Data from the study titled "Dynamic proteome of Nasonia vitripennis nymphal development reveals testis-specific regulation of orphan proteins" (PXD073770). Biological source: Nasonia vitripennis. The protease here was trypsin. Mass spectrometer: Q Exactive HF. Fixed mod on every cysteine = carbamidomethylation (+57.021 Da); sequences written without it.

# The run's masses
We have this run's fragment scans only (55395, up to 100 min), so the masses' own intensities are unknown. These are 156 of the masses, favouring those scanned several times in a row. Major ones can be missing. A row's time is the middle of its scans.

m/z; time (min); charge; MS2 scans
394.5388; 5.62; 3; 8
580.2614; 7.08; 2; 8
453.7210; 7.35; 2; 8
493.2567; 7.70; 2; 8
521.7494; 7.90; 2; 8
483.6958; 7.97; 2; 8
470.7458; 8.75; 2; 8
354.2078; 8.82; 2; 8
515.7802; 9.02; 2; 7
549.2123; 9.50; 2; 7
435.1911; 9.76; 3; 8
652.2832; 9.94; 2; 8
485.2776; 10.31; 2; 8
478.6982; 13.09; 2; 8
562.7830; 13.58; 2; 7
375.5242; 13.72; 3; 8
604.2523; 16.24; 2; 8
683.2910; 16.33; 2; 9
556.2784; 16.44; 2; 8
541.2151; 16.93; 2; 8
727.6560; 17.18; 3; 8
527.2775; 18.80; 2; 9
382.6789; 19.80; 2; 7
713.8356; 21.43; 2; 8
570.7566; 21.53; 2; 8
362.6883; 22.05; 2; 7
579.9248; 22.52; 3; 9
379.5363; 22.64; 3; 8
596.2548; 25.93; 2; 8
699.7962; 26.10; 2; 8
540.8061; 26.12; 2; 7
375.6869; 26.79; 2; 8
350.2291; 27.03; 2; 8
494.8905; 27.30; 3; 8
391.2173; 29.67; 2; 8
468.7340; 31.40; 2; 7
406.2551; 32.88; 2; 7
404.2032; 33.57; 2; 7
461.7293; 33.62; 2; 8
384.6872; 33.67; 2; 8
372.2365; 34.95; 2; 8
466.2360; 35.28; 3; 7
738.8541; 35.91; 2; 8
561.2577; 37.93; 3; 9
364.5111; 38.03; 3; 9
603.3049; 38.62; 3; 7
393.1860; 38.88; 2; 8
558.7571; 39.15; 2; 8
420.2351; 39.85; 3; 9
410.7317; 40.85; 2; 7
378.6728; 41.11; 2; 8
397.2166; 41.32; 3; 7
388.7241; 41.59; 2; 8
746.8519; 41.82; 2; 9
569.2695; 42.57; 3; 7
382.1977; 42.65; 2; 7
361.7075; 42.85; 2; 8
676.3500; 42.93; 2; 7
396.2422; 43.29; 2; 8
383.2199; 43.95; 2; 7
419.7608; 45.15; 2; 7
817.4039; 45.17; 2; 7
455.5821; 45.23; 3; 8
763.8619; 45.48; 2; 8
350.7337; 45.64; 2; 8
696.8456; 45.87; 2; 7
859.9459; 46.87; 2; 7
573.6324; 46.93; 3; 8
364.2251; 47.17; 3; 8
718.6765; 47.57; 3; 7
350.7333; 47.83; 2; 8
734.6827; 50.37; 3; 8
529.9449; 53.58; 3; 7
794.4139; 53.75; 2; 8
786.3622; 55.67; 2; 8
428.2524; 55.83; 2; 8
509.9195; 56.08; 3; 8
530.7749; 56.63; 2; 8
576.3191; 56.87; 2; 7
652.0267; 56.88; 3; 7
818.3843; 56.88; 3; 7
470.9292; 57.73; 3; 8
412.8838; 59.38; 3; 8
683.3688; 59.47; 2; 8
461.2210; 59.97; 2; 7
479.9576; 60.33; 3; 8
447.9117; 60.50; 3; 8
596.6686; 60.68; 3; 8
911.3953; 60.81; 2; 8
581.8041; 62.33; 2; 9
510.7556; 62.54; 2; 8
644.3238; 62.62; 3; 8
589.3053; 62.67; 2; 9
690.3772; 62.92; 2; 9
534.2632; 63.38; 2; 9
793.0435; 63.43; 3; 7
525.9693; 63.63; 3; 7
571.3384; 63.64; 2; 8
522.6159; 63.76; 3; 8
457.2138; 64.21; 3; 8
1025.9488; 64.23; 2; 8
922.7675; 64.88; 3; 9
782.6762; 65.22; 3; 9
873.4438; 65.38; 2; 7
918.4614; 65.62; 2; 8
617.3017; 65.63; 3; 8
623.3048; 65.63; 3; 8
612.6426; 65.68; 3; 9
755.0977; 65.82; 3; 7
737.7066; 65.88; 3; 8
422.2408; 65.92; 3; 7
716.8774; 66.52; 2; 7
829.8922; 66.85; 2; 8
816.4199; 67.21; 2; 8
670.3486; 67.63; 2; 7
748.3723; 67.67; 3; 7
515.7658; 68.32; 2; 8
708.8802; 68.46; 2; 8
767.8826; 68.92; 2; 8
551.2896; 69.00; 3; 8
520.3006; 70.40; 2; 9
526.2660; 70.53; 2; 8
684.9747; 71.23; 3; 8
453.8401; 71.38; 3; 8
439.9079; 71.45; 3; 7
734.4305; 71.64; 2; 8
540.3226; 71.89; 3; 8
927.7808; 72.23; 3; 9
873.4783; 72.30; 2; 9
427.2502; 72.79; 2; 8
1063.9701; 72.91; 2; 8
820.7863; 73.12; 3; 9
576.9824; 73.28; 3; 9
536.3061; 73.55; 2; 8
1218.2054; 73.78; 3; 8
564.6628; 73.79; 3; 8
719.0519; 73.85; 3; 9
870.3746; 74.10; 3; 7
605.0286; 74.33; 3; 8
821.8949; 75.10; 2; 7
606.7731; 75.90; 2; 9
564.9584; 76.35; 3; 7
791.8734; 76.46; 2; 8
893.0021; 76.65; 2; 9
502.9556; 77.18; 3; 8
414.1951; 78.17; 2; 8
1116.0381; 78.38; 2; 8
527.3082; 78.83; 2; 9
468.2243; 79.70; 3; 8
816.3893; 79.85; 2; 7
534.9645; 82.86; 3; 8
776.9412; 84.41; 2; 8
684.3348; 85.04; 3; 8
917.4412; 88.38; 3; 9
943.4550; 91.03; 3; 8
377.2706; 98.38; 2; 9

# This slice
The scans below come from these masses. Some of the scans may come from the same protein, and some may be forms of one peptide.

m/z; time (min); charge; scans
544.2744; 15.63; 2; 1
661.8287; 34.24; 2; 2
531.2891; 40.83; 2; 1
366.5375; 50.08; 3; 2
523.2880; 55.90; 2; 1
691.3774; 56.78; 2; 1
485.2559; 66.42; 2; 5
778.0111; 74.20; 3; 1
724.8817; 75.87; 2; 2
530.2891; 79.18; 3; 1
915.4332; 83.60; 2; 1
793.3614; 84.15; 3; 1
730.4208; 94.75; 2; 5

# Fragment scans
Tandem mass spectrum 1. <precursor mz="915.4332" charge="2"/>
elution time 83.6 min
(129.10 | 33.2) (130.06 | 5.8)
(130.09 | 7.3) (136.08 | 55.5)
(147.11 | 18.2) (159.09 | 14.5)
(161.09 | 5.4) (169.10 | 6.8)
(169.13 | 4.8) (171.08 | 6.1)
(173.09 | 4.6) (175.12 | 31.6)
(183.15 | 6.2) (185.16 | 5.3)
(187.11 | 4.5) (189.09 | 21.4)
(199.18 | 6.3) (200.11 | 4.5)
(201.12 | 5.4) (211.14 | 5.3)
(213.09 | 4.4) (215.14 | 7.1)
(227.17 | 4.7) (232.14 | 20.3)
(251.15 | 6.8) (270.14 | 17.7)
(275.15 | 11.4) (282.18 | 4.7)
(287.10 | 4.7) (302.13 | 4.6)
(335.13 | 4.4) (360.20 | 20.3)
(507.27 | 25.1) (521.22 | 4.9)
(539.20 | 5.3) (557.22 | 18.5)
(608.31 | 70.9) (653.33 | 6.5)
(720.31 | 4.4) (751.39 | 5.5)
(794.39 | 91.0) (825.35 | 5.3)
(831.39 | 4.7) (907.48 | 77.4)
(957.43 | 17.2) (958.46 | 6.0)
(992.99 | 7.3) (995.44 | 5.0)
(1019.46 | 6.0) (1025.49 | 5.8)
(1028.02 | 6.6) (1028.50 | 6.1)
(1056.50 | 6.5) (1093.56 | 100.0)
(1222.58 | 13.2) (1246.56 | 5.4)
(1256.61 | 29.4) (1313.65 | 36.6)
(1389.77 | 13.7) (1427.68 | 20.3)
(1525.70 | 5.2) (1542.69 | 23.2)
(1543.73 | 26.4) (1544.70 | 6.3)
Matched peaks:
175.12  y1
232.14  y2
360.20  y3
507.27  y4
608.31  y5
794.39  y6
907.48  y7
1093.56  y8
1256.61  y9
1313.65  y10
1427.68  y11
1542.69  y12
189.09  b2
1525.70  y12-NH3
171.08  b2-H2O
270.14  b3-H2O
557.22  b6-NH3
1019.46  b9-NH3
161.09  a2
169.10  int(SV-H2O)
187.11  int(SV)
287.10  int(DNG)
302.13  int(SVD)
335.13  int(NGY)
136.08  Y immonium
159.09  W immonium
Ranking:
  TSVDNGYWLWTFQGR: 0.99
Protein: Eukaryotic translation initiation factor 3 subunit B (A0A7M7GFP2)

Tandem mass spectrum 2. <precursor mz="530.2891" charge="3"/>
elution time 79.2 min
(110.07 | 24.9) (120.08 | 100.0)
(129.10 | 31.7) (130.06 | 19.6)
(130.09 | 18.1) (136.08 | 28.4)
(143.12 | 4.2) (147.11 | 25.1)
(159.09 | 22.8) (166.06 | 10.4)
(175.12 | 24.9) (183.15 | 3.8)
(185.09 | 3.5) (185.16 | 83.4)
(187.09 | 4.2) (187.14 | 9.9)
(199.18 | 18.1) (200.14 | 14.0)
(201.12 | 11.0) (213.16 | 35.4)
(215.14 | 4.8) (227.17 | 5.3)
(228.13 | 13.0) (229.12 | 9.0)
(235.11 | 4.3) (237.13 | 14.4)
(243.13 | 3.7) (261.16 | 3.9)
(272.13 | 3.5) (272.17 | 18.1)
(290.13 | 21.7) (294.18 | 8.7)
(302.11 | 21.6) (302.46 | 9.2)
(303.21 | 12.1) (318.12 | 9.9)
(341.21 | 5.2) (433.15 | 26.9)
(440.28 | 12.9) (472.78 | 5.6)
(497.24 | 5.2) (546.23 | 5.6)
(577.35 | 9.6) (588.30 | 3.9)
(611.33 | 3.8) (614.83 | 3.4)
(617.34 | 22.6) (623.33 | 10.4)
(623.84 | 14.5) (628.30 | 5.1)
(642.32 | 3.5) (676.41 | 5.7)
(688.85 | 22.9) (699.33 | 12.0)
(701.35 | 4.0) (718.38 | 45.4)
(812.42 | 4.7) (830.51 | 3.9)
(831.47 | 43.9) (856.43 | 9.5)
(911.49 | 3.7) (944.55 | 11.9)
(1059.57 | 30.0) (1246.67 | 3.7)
Matched peaks:
175.12  y1
303.21  y2
617.34  y5
718.38  y6
831.47  y7
944.55  y8
472.78  y8++
1059.57  y9
623.33  y10++
688.85  y11++
213.16  b2
701.35  y6-NH3
185.16  a2
433.15  int(MWD)
546.23  int(MWDI)
159.09  W immonium
Ranking:
  LVMWDILTGQEKR: 0.99
Protein: Eukaryotic translation initiation factor 3 subunit B (A0A7M7GFP2)

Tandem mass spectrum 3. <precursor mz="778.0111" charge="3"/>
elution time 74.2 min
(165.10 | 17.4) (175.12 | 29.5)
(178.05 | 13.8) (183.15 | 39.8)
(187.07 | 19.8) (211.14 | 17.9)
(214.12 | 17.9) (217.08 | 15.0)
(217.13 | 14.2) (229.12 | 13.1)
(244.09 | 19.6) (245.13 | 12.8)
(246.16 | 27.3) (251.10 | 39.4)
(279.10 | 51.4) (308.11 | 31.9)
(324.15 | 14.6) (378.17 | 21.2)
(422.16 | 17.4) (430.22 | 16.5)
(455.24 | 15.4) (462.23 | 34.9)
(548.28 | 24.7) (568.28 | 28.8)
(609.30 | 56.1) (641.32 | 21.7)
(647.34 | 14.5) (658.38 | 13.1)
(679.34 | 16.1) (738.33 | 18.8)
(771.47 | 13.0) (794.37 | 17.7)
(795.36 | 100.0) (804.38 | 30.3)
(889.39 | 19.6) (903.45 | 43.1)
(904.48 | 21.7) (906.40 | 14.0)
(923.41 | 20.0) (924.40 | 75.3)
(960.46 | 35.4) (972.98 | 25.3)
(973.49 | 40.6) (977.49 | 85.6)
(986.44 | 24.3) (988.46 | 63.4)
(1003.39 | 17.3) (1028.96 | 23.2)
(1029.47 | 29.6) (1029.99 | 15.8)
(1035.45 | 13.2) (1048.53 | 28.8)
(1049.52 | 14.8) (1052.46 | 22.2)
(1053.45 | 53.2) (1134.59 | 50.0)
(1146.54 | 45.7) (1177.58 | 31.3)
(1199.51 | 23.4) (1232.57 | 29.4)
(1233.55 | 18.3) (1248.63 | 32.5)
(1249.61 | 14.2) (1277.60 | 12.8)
Matched peaks:
175.12  y1
679.34  y5
794.37  y6
923.41  y7
1052.46  y8
1199.51  y9
1028.96  y17++
906.40  y7-NH3
1003.39  b9-NH3
Ranking:
  QM[Oxidation]PFRGDDGIFEEDFIEDR: 0.90
Protein: Sorting nexin-3 (100123273, A0A7M7QNF5)
Likely also present: AFVHWYVGEGMEEGEFSEAR, 3+, precursor 777.34. Ions: y2 246.16, b4 455.24, y4 462.23, y5 609.30, b5 641.32, y7 795.36, b6 804.38, b7 903.45, y8 924.40, y9 1053.45, b10 1146.54

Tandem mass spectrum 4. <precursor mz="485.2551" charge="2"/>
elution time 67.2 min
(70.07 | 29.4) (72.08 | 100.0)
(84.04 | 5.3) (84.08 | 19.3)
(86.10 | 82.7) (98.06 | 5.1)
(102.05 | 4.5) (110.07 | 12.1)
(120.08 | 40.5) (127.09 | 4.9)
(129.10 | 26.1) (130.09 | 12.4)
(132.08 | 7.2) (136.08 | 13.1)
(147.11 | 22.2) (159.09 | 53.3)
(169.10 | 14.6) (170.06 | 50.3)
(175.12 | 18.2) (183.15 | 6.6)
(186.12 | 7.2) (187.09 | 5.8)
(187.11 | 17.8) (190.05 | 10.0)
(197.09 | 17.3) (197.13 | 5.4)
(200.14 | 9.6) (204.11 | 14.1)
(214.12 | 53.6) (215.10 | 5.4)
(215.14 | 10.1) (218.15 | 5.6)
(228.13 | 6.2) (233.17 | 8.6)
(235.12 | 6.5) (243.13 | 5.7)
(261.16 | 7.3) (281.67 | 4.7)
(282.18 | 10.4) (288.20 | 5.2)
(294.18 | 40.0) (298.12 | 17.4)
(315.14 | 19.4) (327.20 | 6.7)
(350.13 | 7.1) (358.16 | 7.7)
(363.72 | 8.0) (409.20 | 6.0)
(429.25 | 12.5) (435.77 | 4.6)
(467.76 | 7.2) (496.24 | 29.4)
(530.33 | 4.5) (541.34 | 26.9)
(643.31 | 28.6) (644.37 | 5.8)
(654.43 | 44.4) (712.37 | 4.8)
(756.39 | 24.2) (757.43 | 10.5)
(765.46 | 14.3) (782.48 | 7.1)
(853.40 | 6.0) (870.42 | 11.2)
Matched peaks:
147.11  y1
294.18  y2
409.20  y3
496.24  y4
643.31  y5
756.39  y6
214.12  b2
327.20  b3
129.10  y1-H2O
130.09  y1-NH3
853.40  y7-NH3
197.09  b2-NH3
186.12  a2
200.14  int(NL-CO)
228.13  int(NL)
233.17  int(LF-CO)
261.16  int(LF)
350.13  int(FSD)
72.08  V immonium
84.08  K-NH3 immonium
86.10  L/I immonium
120.08  F immonium
Ranking:
  VNLFSDFK: 0.99
Protein: Eukaryotic translation initiation factor 3 subunit B (A0A7M7GFP2)

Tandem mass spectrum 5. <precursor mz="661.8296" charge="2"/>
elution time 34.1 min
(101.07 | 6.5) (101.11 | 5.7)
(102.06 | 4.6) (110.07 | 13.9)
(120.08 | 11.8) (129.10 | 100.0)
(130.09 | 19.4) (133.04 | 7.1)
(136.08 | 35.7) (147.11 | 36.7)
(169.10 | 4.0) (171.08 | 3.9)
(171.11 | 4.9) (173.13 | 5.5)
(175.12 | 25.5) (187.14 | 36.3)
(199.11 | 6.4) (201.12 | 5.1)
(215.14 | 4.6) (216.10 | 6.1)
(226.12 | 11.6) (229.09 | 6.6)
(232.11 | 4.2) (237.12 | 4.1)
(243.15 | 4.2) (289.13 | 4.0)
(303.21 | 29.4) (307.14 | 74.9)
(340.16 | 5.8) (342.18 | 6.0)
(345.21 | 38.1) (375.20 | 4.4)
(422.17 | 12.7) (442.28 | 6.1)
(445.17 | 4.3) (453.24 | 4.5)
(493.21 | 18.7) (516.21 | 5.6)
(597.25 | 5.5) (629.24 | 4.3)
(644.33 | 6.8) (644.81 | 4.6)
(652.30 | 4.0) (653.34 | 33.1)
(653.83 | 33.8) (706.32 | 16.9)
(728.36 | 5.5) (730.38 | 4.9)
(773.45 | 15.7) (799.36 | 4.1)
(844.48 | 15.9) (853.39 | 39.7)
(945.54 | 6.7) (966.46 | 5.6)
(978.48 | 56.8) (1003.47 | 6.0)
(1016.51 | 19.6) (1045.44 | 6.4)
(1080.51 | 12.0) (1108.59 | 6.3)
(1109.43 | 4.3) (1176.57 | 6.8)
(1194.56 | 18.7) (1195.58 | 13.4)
Matched peaks:
147.11  y1
307.14  y2
422.17  y3
493.21  y4
706.32  y6
853.39  y7
1080.51  y9
1194.56  y10
243.15  b2
1016.51  b9
129.10  y1-H2O
130.09  y1-NH3
289.13  y2-H2O
226.12  b2-NH3
340.16  b3-NH3
453.24  b4-NH3
101.11  a1
342.18  int(NNI)
375.20  int(NIF)
120.08  F immonium
133.04  C(cam) immonium
Ranking:
  KNNIFNVADCK: 0.99
Protein: Eukaryotic translation initiation factor 3 subunit B (A0A7M7GFP2)

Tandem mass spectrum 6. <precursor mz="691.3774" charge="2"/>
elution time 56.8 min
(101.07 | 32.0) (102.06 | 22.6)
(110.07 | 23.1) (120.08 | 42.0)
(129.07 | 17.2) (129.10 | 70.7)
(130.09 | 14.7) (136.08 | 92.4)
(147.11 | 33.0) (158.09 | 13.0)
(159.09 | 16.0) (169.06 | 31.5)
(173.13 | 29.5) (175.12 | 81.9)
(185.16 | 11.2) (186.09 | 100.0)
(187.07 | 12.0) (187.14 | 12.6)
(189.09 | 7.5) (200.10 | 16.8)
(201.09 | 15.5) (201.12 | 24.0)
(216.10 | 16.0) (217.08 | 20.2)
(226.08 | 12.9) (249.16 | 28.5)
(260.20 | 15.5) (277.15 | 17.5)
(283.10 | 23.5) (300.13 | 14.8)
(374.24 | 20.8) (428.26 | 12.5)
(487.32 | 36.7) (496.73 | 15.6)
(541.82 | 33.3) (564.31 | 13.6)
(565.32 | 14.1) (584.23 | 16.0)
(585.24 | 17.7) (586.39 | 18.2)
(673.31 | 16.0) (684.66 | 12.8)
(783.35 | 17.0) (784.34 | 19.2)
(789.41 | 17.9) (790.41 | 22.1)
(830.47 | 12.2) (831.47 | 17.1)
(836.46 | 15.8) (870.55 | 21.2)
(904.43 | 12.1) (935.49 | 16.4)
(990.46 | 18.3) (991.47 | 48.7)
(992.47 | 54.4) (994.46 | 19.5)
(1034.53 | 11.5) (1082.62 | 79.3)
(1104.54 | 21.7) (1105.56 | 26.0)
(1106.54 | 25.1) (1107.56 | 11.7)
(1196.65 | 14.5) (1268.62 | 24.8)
Matched peaks: none
Ranking: not identified

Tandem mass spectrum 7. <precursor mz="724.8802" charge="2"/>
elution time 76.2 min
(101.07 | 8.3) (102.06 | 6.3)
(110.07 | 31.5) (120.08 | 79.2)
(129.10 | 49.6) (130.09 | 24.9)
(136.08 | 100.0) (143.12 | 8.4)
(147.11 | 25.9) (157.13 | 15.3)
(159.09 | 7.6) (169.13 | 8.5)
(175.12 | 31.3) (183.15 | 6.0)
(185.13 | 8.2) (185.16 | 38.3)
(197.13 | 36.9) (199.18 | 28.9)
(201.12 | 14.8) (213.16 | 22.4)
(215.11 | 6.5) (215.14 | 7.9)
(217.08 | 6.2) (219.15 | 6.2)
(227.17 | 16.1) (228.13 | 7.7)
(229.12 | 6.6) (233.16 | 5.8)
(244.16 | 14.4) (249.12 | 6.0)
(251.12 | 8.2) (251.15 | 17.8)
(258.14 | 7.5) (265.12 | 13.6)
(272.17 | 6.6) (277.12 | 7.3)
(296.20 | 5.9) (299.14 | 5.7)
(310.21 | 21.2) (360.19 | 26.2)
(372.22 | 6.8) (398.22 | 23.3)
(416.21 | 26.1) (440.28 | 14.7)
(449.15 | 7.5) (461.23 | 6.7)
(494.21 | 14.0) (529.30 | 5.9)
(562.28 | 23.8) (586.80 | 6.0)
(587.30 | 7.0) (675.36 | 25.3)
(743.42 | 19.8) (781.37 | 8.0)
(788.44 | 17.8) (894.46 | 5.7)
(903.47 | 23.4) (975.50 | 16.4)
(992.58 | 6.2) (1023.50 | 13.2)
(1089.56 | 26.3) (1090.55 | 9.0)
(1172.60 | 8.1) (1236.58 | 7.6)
Matched peaks:
147.11  y1
461.23  y4
562.28  y5
675.36  y6
788.44  y7
903.47  y8
1089.56  y9
1236.58  y10
213.16  b2
360.19  b3
129.10  y1-H2O
130.09  y1-NH3
258.14  y2-H2O
296.20  b3-CH4SO
185.16  a2
449.15  int(M[Oxidation]WD)
101.07  Q immonium
102.06  E immonium
159.09  W immonium
Ranking:
  LVM[Oxidation]WDILTGQEK: 0.90
Protein: Eukaryotic translation initiation factor 3 subunit B (A0A7M7GFP2)

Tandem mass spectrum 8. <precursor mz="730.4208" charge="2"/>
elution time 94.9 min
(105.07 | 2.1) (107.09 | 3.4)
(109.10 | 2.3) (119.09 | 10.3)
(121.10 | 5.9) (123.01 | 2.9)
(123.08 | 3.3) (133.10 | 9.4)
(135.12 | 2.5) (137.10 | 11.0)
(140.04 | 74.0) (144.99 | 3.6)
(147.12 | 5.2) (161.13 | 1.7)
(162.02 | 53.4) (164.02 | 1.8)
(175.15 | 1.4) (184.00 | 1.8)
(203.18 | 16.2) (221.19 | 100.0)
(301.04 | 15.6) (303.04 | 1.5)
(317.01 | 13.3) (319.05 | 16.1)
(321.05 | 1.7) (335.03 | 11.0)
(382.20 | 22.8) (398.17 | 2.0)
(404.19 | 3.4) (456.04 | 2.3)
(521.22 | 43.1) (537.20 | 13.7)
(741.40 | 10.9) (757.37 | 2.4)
Matched peaks:
741.40  b6
Ranking:
  MFIVHLTITEKK: 0.30
Protein: FERM domain-containing protein (A0A7M7Q6S7), if the peptide is right

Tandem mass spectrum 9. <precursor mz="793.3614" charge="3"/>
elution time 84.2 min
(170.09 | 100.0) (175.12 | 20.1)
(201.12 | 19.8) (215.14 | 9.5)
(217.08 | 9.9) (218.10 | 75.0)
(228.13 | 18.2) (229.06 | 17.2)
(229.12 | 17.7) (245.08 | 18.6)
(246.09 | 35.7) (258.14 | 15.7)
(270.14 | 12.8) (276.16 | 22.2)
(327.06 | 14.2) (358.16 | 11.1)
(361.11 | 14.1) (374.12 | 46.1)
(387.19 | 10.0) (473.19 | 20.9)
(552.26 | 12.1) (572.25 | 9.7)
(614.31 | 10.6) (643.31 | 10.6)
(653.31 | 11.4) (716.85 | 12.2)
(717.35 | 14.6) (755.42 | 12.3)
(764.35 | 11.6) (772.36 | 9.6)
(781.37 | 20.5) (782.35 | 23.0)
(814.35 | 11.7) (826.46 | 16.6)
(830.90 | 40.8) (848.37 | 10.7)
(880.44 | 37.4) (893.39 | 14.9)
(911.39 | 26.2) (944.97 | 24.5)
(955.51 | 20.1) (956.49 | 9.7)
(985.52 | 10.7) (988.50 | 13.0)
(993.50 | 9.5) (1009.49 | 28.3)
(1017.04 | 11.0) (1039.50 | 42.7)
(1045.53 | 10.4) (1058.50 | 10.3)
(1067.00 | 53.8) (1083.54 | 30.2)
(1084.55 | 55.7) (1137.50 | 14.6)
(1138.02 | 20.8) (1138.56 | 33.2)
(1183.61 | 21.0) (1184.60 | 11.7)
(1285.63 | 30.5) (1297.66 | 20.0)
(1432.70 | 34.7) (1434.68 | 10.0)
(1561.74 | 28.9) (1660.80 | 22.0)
Matched peaks:
276.16  y2
552.26  y4
653.31  y5
782.35  y6
911.39  y7
1039.50  y8
1138.56  y9
1285.63  y10
643.31  y10++
1432.70  y11
716.85  y11++
1561.74  y12
781.37  y12++
1660.80  y13
830.90  y13++
880.44  y14++
944.97  y15++
1009.49  y16++
1067.00  y17++
246.09  b2
361.11  b3
258.14  y2-H2O
387.19  y3-H2O
764.35  y6-H2O
893.39  y7-H2O
772.36  y12-H2O++
1058.50  y17-NH3++
229.06  b2-NH3
218.10  a2
201.12  int(EV-CO)
217.08  int(DE-CO)
229.12  int(EV)
245.08  int(DE)
358.16  int(EEV)
374.12  int(DEE)
473.19  int(DEEV)
717.35  y11++ isotope
Ranking:
  NMDEEVVEFFVKEETFEEK: 0.99
Protein: Eukaryotic translation initiation factor 3 subunit B (A0A7M7GFP2)

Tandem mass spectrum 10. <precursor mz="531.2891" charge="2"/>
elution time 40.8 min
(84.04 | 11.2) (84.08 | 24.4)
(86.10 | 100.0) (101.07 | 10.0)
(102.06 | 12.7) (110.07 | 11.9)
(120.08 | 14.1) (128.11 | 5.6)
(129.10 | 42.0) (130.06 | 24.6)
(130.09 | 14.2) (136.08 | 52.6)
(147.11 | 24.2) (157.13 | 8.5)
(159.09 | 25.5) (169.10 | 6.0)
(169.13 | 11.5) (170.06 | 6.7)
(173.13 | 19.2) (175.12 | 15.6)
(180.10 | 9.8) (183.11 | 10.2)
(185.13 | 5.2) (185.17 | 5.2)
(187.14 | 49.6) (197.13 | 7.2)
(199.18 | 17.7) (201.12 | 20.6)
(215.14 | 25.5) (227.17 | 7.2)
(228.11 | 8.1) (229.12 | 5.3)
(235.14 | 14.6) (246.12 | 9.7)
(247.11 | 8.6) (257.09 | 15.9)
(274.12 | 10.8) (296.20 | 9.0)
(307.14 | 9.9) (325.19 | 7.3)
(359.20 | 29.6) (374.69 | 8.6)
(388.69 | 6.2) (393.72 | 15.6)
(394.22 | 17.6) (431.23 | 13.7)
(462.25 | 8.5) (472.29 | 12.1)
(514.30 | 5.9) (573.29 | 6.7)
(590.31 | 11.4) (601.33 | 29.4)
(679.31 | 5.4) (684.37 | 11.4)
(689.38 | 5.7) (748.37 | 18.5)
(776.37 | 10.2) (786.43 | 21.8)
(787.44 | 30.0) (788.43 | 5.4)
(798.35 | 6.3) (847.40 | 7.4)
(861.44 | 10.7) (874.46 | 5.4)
Matched peaks:
175.12  y1
359.20  y3
472.29  y4
601.33  y5
748.37  y6
374.69  y6++
861.44  y7
431.23  y7++
201.12  b2
684.37  y6-CH4SO
183.11  b2-H2O
296.20  b3-H2O
173.13  a2
84.04  E-H2O immonium
86.10  L/I immonium
102.06  E immonium
Ranking:
  VTLM[Oxidation]EIPSR: 0.99
Protein: Eukaryotic translation initiation factor 3 subunit B (A0A7M7GFP2)

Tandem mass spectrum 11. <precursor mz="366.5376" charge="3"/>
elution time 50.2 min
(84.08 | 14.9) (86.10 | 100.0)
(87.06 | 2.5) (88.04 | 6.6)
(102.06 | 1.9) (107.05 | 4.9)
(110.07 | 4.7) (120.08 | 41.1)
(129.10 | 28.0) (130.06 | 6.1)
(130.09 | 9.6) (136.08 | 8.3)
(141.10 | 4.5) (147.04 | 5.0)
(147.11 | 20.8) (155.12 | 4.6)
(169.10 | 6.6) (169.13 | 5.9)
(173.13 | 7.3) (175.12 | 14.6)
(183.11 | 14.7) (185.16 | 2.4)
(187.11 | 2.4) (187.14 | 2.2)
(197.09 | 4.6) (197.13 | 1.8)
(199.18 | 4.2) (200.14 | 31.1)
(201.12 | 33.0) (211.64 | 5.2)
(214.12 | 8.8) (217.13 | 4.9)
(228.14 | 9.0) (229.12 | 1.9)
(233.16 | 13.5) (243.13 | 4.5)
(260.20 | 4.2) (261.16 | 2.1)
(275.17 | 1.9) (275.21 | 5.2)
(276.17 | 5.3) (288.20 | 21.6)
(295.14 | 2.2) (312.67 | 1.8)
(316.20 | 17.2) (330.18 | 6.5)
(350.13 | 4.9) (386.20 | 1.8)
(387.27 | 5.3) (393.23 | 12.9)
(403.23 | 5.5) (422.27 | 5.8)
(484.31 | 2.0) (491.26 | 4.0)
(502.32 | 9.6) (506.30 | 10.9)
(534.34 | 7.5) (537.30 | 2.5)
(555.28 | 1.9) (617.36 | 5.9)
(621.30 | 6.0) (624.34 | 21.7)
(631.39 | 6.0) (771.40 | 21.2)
Relative to scan 4, the neutral mass is about 128.10 Da heavier. Shared peaks include scan 4's b2 and y1. Shifted by that mass: that scan's y2 to 422.27 (y3 here), y3 to 537.30 (y4 here), y4 to 624.34 (y5 here), y5 to 771.40 (y6 here).
Matched peaks:
147.11  y1
275.21  y2
422.27  y3
211.64  y3++
537.30  y4
624.34  y5
312.67  y5++
771.40  y6
386.20  y6++
214.12  b2
129.10  y1-H2O
130.09  y1-NH3
491.26  y8-NH3++
197.09  b2-NH3
350.13  int(FSD)
84.08  K-NH3 immonium
86.10  L/I immonium
87.06  N immonium
88.04  D immonium
120.08  F immonium
Ranking:
  VNLFSDFKK: 0.99
Protein: Eukaryotic translation initiation factor 3 subunit B (A0A7M7GFP2)

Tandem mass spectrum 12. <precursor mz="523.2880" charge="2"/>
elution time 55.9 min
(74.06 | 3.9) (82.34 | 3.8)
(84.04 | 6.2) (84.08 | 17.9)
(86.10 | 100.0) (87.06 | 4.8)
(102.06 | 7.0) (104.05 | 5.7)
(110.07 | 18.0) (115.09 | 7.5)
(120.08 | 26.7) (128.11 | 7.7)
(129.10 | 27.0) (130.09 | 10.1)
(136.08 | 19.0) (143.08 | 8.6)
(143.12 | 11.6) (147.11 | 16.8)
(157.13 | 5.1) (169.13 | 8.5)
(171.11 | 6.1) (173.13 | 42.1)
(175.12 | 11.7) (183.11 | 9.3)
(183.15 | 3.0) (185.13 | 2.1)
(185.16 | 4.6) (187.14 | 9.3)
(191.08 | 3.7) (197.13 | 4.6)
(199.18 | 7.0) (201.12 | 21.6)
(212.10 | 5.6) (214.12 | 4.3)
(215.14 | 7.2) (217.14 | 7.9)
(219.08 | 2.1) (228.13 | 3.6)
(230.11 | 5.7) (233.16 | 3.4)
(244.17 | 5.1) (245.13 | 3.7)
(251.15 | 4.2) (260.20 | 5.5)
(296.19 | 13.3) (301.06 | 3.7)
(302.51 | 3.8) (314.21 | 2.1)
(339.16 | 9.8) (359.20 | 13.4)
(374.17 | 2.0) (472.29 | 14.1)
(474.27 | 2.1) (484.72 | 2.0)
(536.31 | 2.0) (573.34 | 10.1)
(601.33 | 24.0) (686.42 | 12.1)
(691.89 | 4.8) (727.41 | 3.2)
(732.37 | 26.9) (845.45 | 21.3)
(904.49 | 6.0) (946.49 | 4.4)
Relative to scan 10, this peptide measures about 16.00 Da lighter. Shared peaks include that scan's b2, y1, y3, y4 and y5. Shifted by that mass: scan 10's y6 to 732.37, y7 to 845.45.
Matched peaks:
175.12  y1
359.20  y3
472.29  y4
601.33  y5
732.37  y6
845.45  y7
946.49  y8
201.12  b2
314.21  b3
228.13  y4-NH3++
183.11  b2-H2O
296.19  b3-H2O
173.13  a2
187.14  int(TL-CO)
197.13  int(TL-H2O)
215.14  int(TL)
217.14  int(LM-CO)
245.13  int(LM)
374.17  int(LME)
74.06  T immonium
84.04  E-H2O immonium
86.10  L/I immonium
102.06  E immonium
104.05  M immonium
Ranking:
  VTLMEIPSR: 0.99
Protein: Eukaryotic translation initiation factor 3 subunit B (A0A7M7GFP2)

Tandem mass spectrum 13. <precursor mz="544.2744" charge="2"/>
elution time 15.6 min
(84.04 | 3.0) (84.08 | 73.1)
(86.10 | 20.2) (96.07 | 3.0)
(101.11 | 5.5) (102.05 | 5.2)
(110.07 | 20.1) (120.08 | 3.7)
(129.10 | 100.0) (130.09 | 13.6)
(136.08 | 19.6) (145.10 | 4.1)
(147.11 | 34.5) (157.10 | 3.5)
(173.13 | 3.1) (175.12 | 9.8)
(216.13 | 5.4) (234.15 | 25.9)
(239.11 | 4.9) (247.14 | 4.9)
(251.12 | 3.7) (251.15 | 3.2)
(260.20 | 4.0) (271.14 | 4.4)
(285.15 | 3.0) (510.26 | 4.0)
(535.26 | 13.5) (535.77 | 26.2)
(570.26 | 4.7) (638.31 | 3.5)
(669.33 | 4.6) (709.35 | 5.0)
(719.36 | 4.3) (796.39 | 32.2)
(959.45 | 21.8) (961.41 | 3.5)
Matched peaks:
147.11  y1
234.15  y2
510.26  y4
638.31  y5
709.35  y6
796.39  y7
959.45  y8
129.10  y1-H2O
130.09  y1-NH3
216.13  y2-H2O
101.11  a1
535.77  parent-NH3++
84.04  E-H2O immonium
84.08  K-NH3 immonium
102.05  E immonium
120.08  F immonium
136.08  Y immonium
Ranking:
  KYSAQFESK: 0.99
Protein: Eukaryotic translation initiation factor 3 subunit B (A0A7M7GFP2)

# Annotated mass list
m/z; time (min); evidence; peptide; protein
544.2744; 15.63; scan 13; KYSAQFESK; Eukaryotic translation initiation factor 3 subunit B (A0A7M7GFP2)
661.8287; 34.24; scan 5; KNNIFNVADCK; Eukaryotic translation initiation factor 3 subunit B (A0A7M7GFP2)
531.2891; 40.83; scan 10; VTLM[Oxidation]EIPSR; Eukaryotic translation initiation factor 3 subunit B (A0A7M7GFP2)
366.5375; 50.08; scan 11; VNLFSDFKK; Eukaryotic translation initiation factor 3 subunit B (A0A7M7GFP2)
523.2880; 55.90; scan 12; VTLMEIPSR; Eukaryotic translation initiation factor 3 subunit B (A0A7M7GFP2)
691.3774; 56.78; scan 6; unlabelled; -
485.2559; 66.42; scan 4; VNLFSDFK; Eukaryotic translation initiation factor 3 subunit B (A0A7M7GFP2)
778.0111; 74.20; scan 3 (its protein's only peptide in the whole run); QM[Oxidation]PFRGDDGIFEEDFIEDR; Sorting nexin-3 (A0A7M7QNF5) (rests on one peptide)
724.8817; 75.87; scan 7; LVM[Oxidation]WDILTGQEK; Eukaryotic translation initiation factor 3 subunit B (A0A7M7GFP2)
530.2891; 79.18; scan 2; LVMWDILTGQEKR; Eukaryotic translation initiation factor 3 subunit B (A0A7M7GFP2)
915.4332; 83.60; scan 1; TSVDNGYWLWTFQGR; Eukaryotic translation initiation factor 3 subunit B (A0A7M7GFP2)
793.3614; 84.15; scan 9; NMDEEVVEFFVKEETFEEK; Eukaryotic translation initiation factor 3 subunit B (A0A7M7GFP2)
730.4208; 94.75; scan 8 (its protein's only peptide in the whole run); MFIVHLTITEKK (only a guess); FERM domain-containing protein (A0A7M7Q6S7), if the peptide is right (rests on one peptide)

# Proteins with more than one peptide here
- Scans 1, 2, 4, 5, 7, 9, 10, 11, 12 and 13: 9 peptides of Eukaryotic translation initiation factor 3 subunit B (A0A7M7GFP2). These scans cover residues 136-144, 278-290, 367-375, 380-390, 568-582, 619-627 and 686-704 of its 704 residues.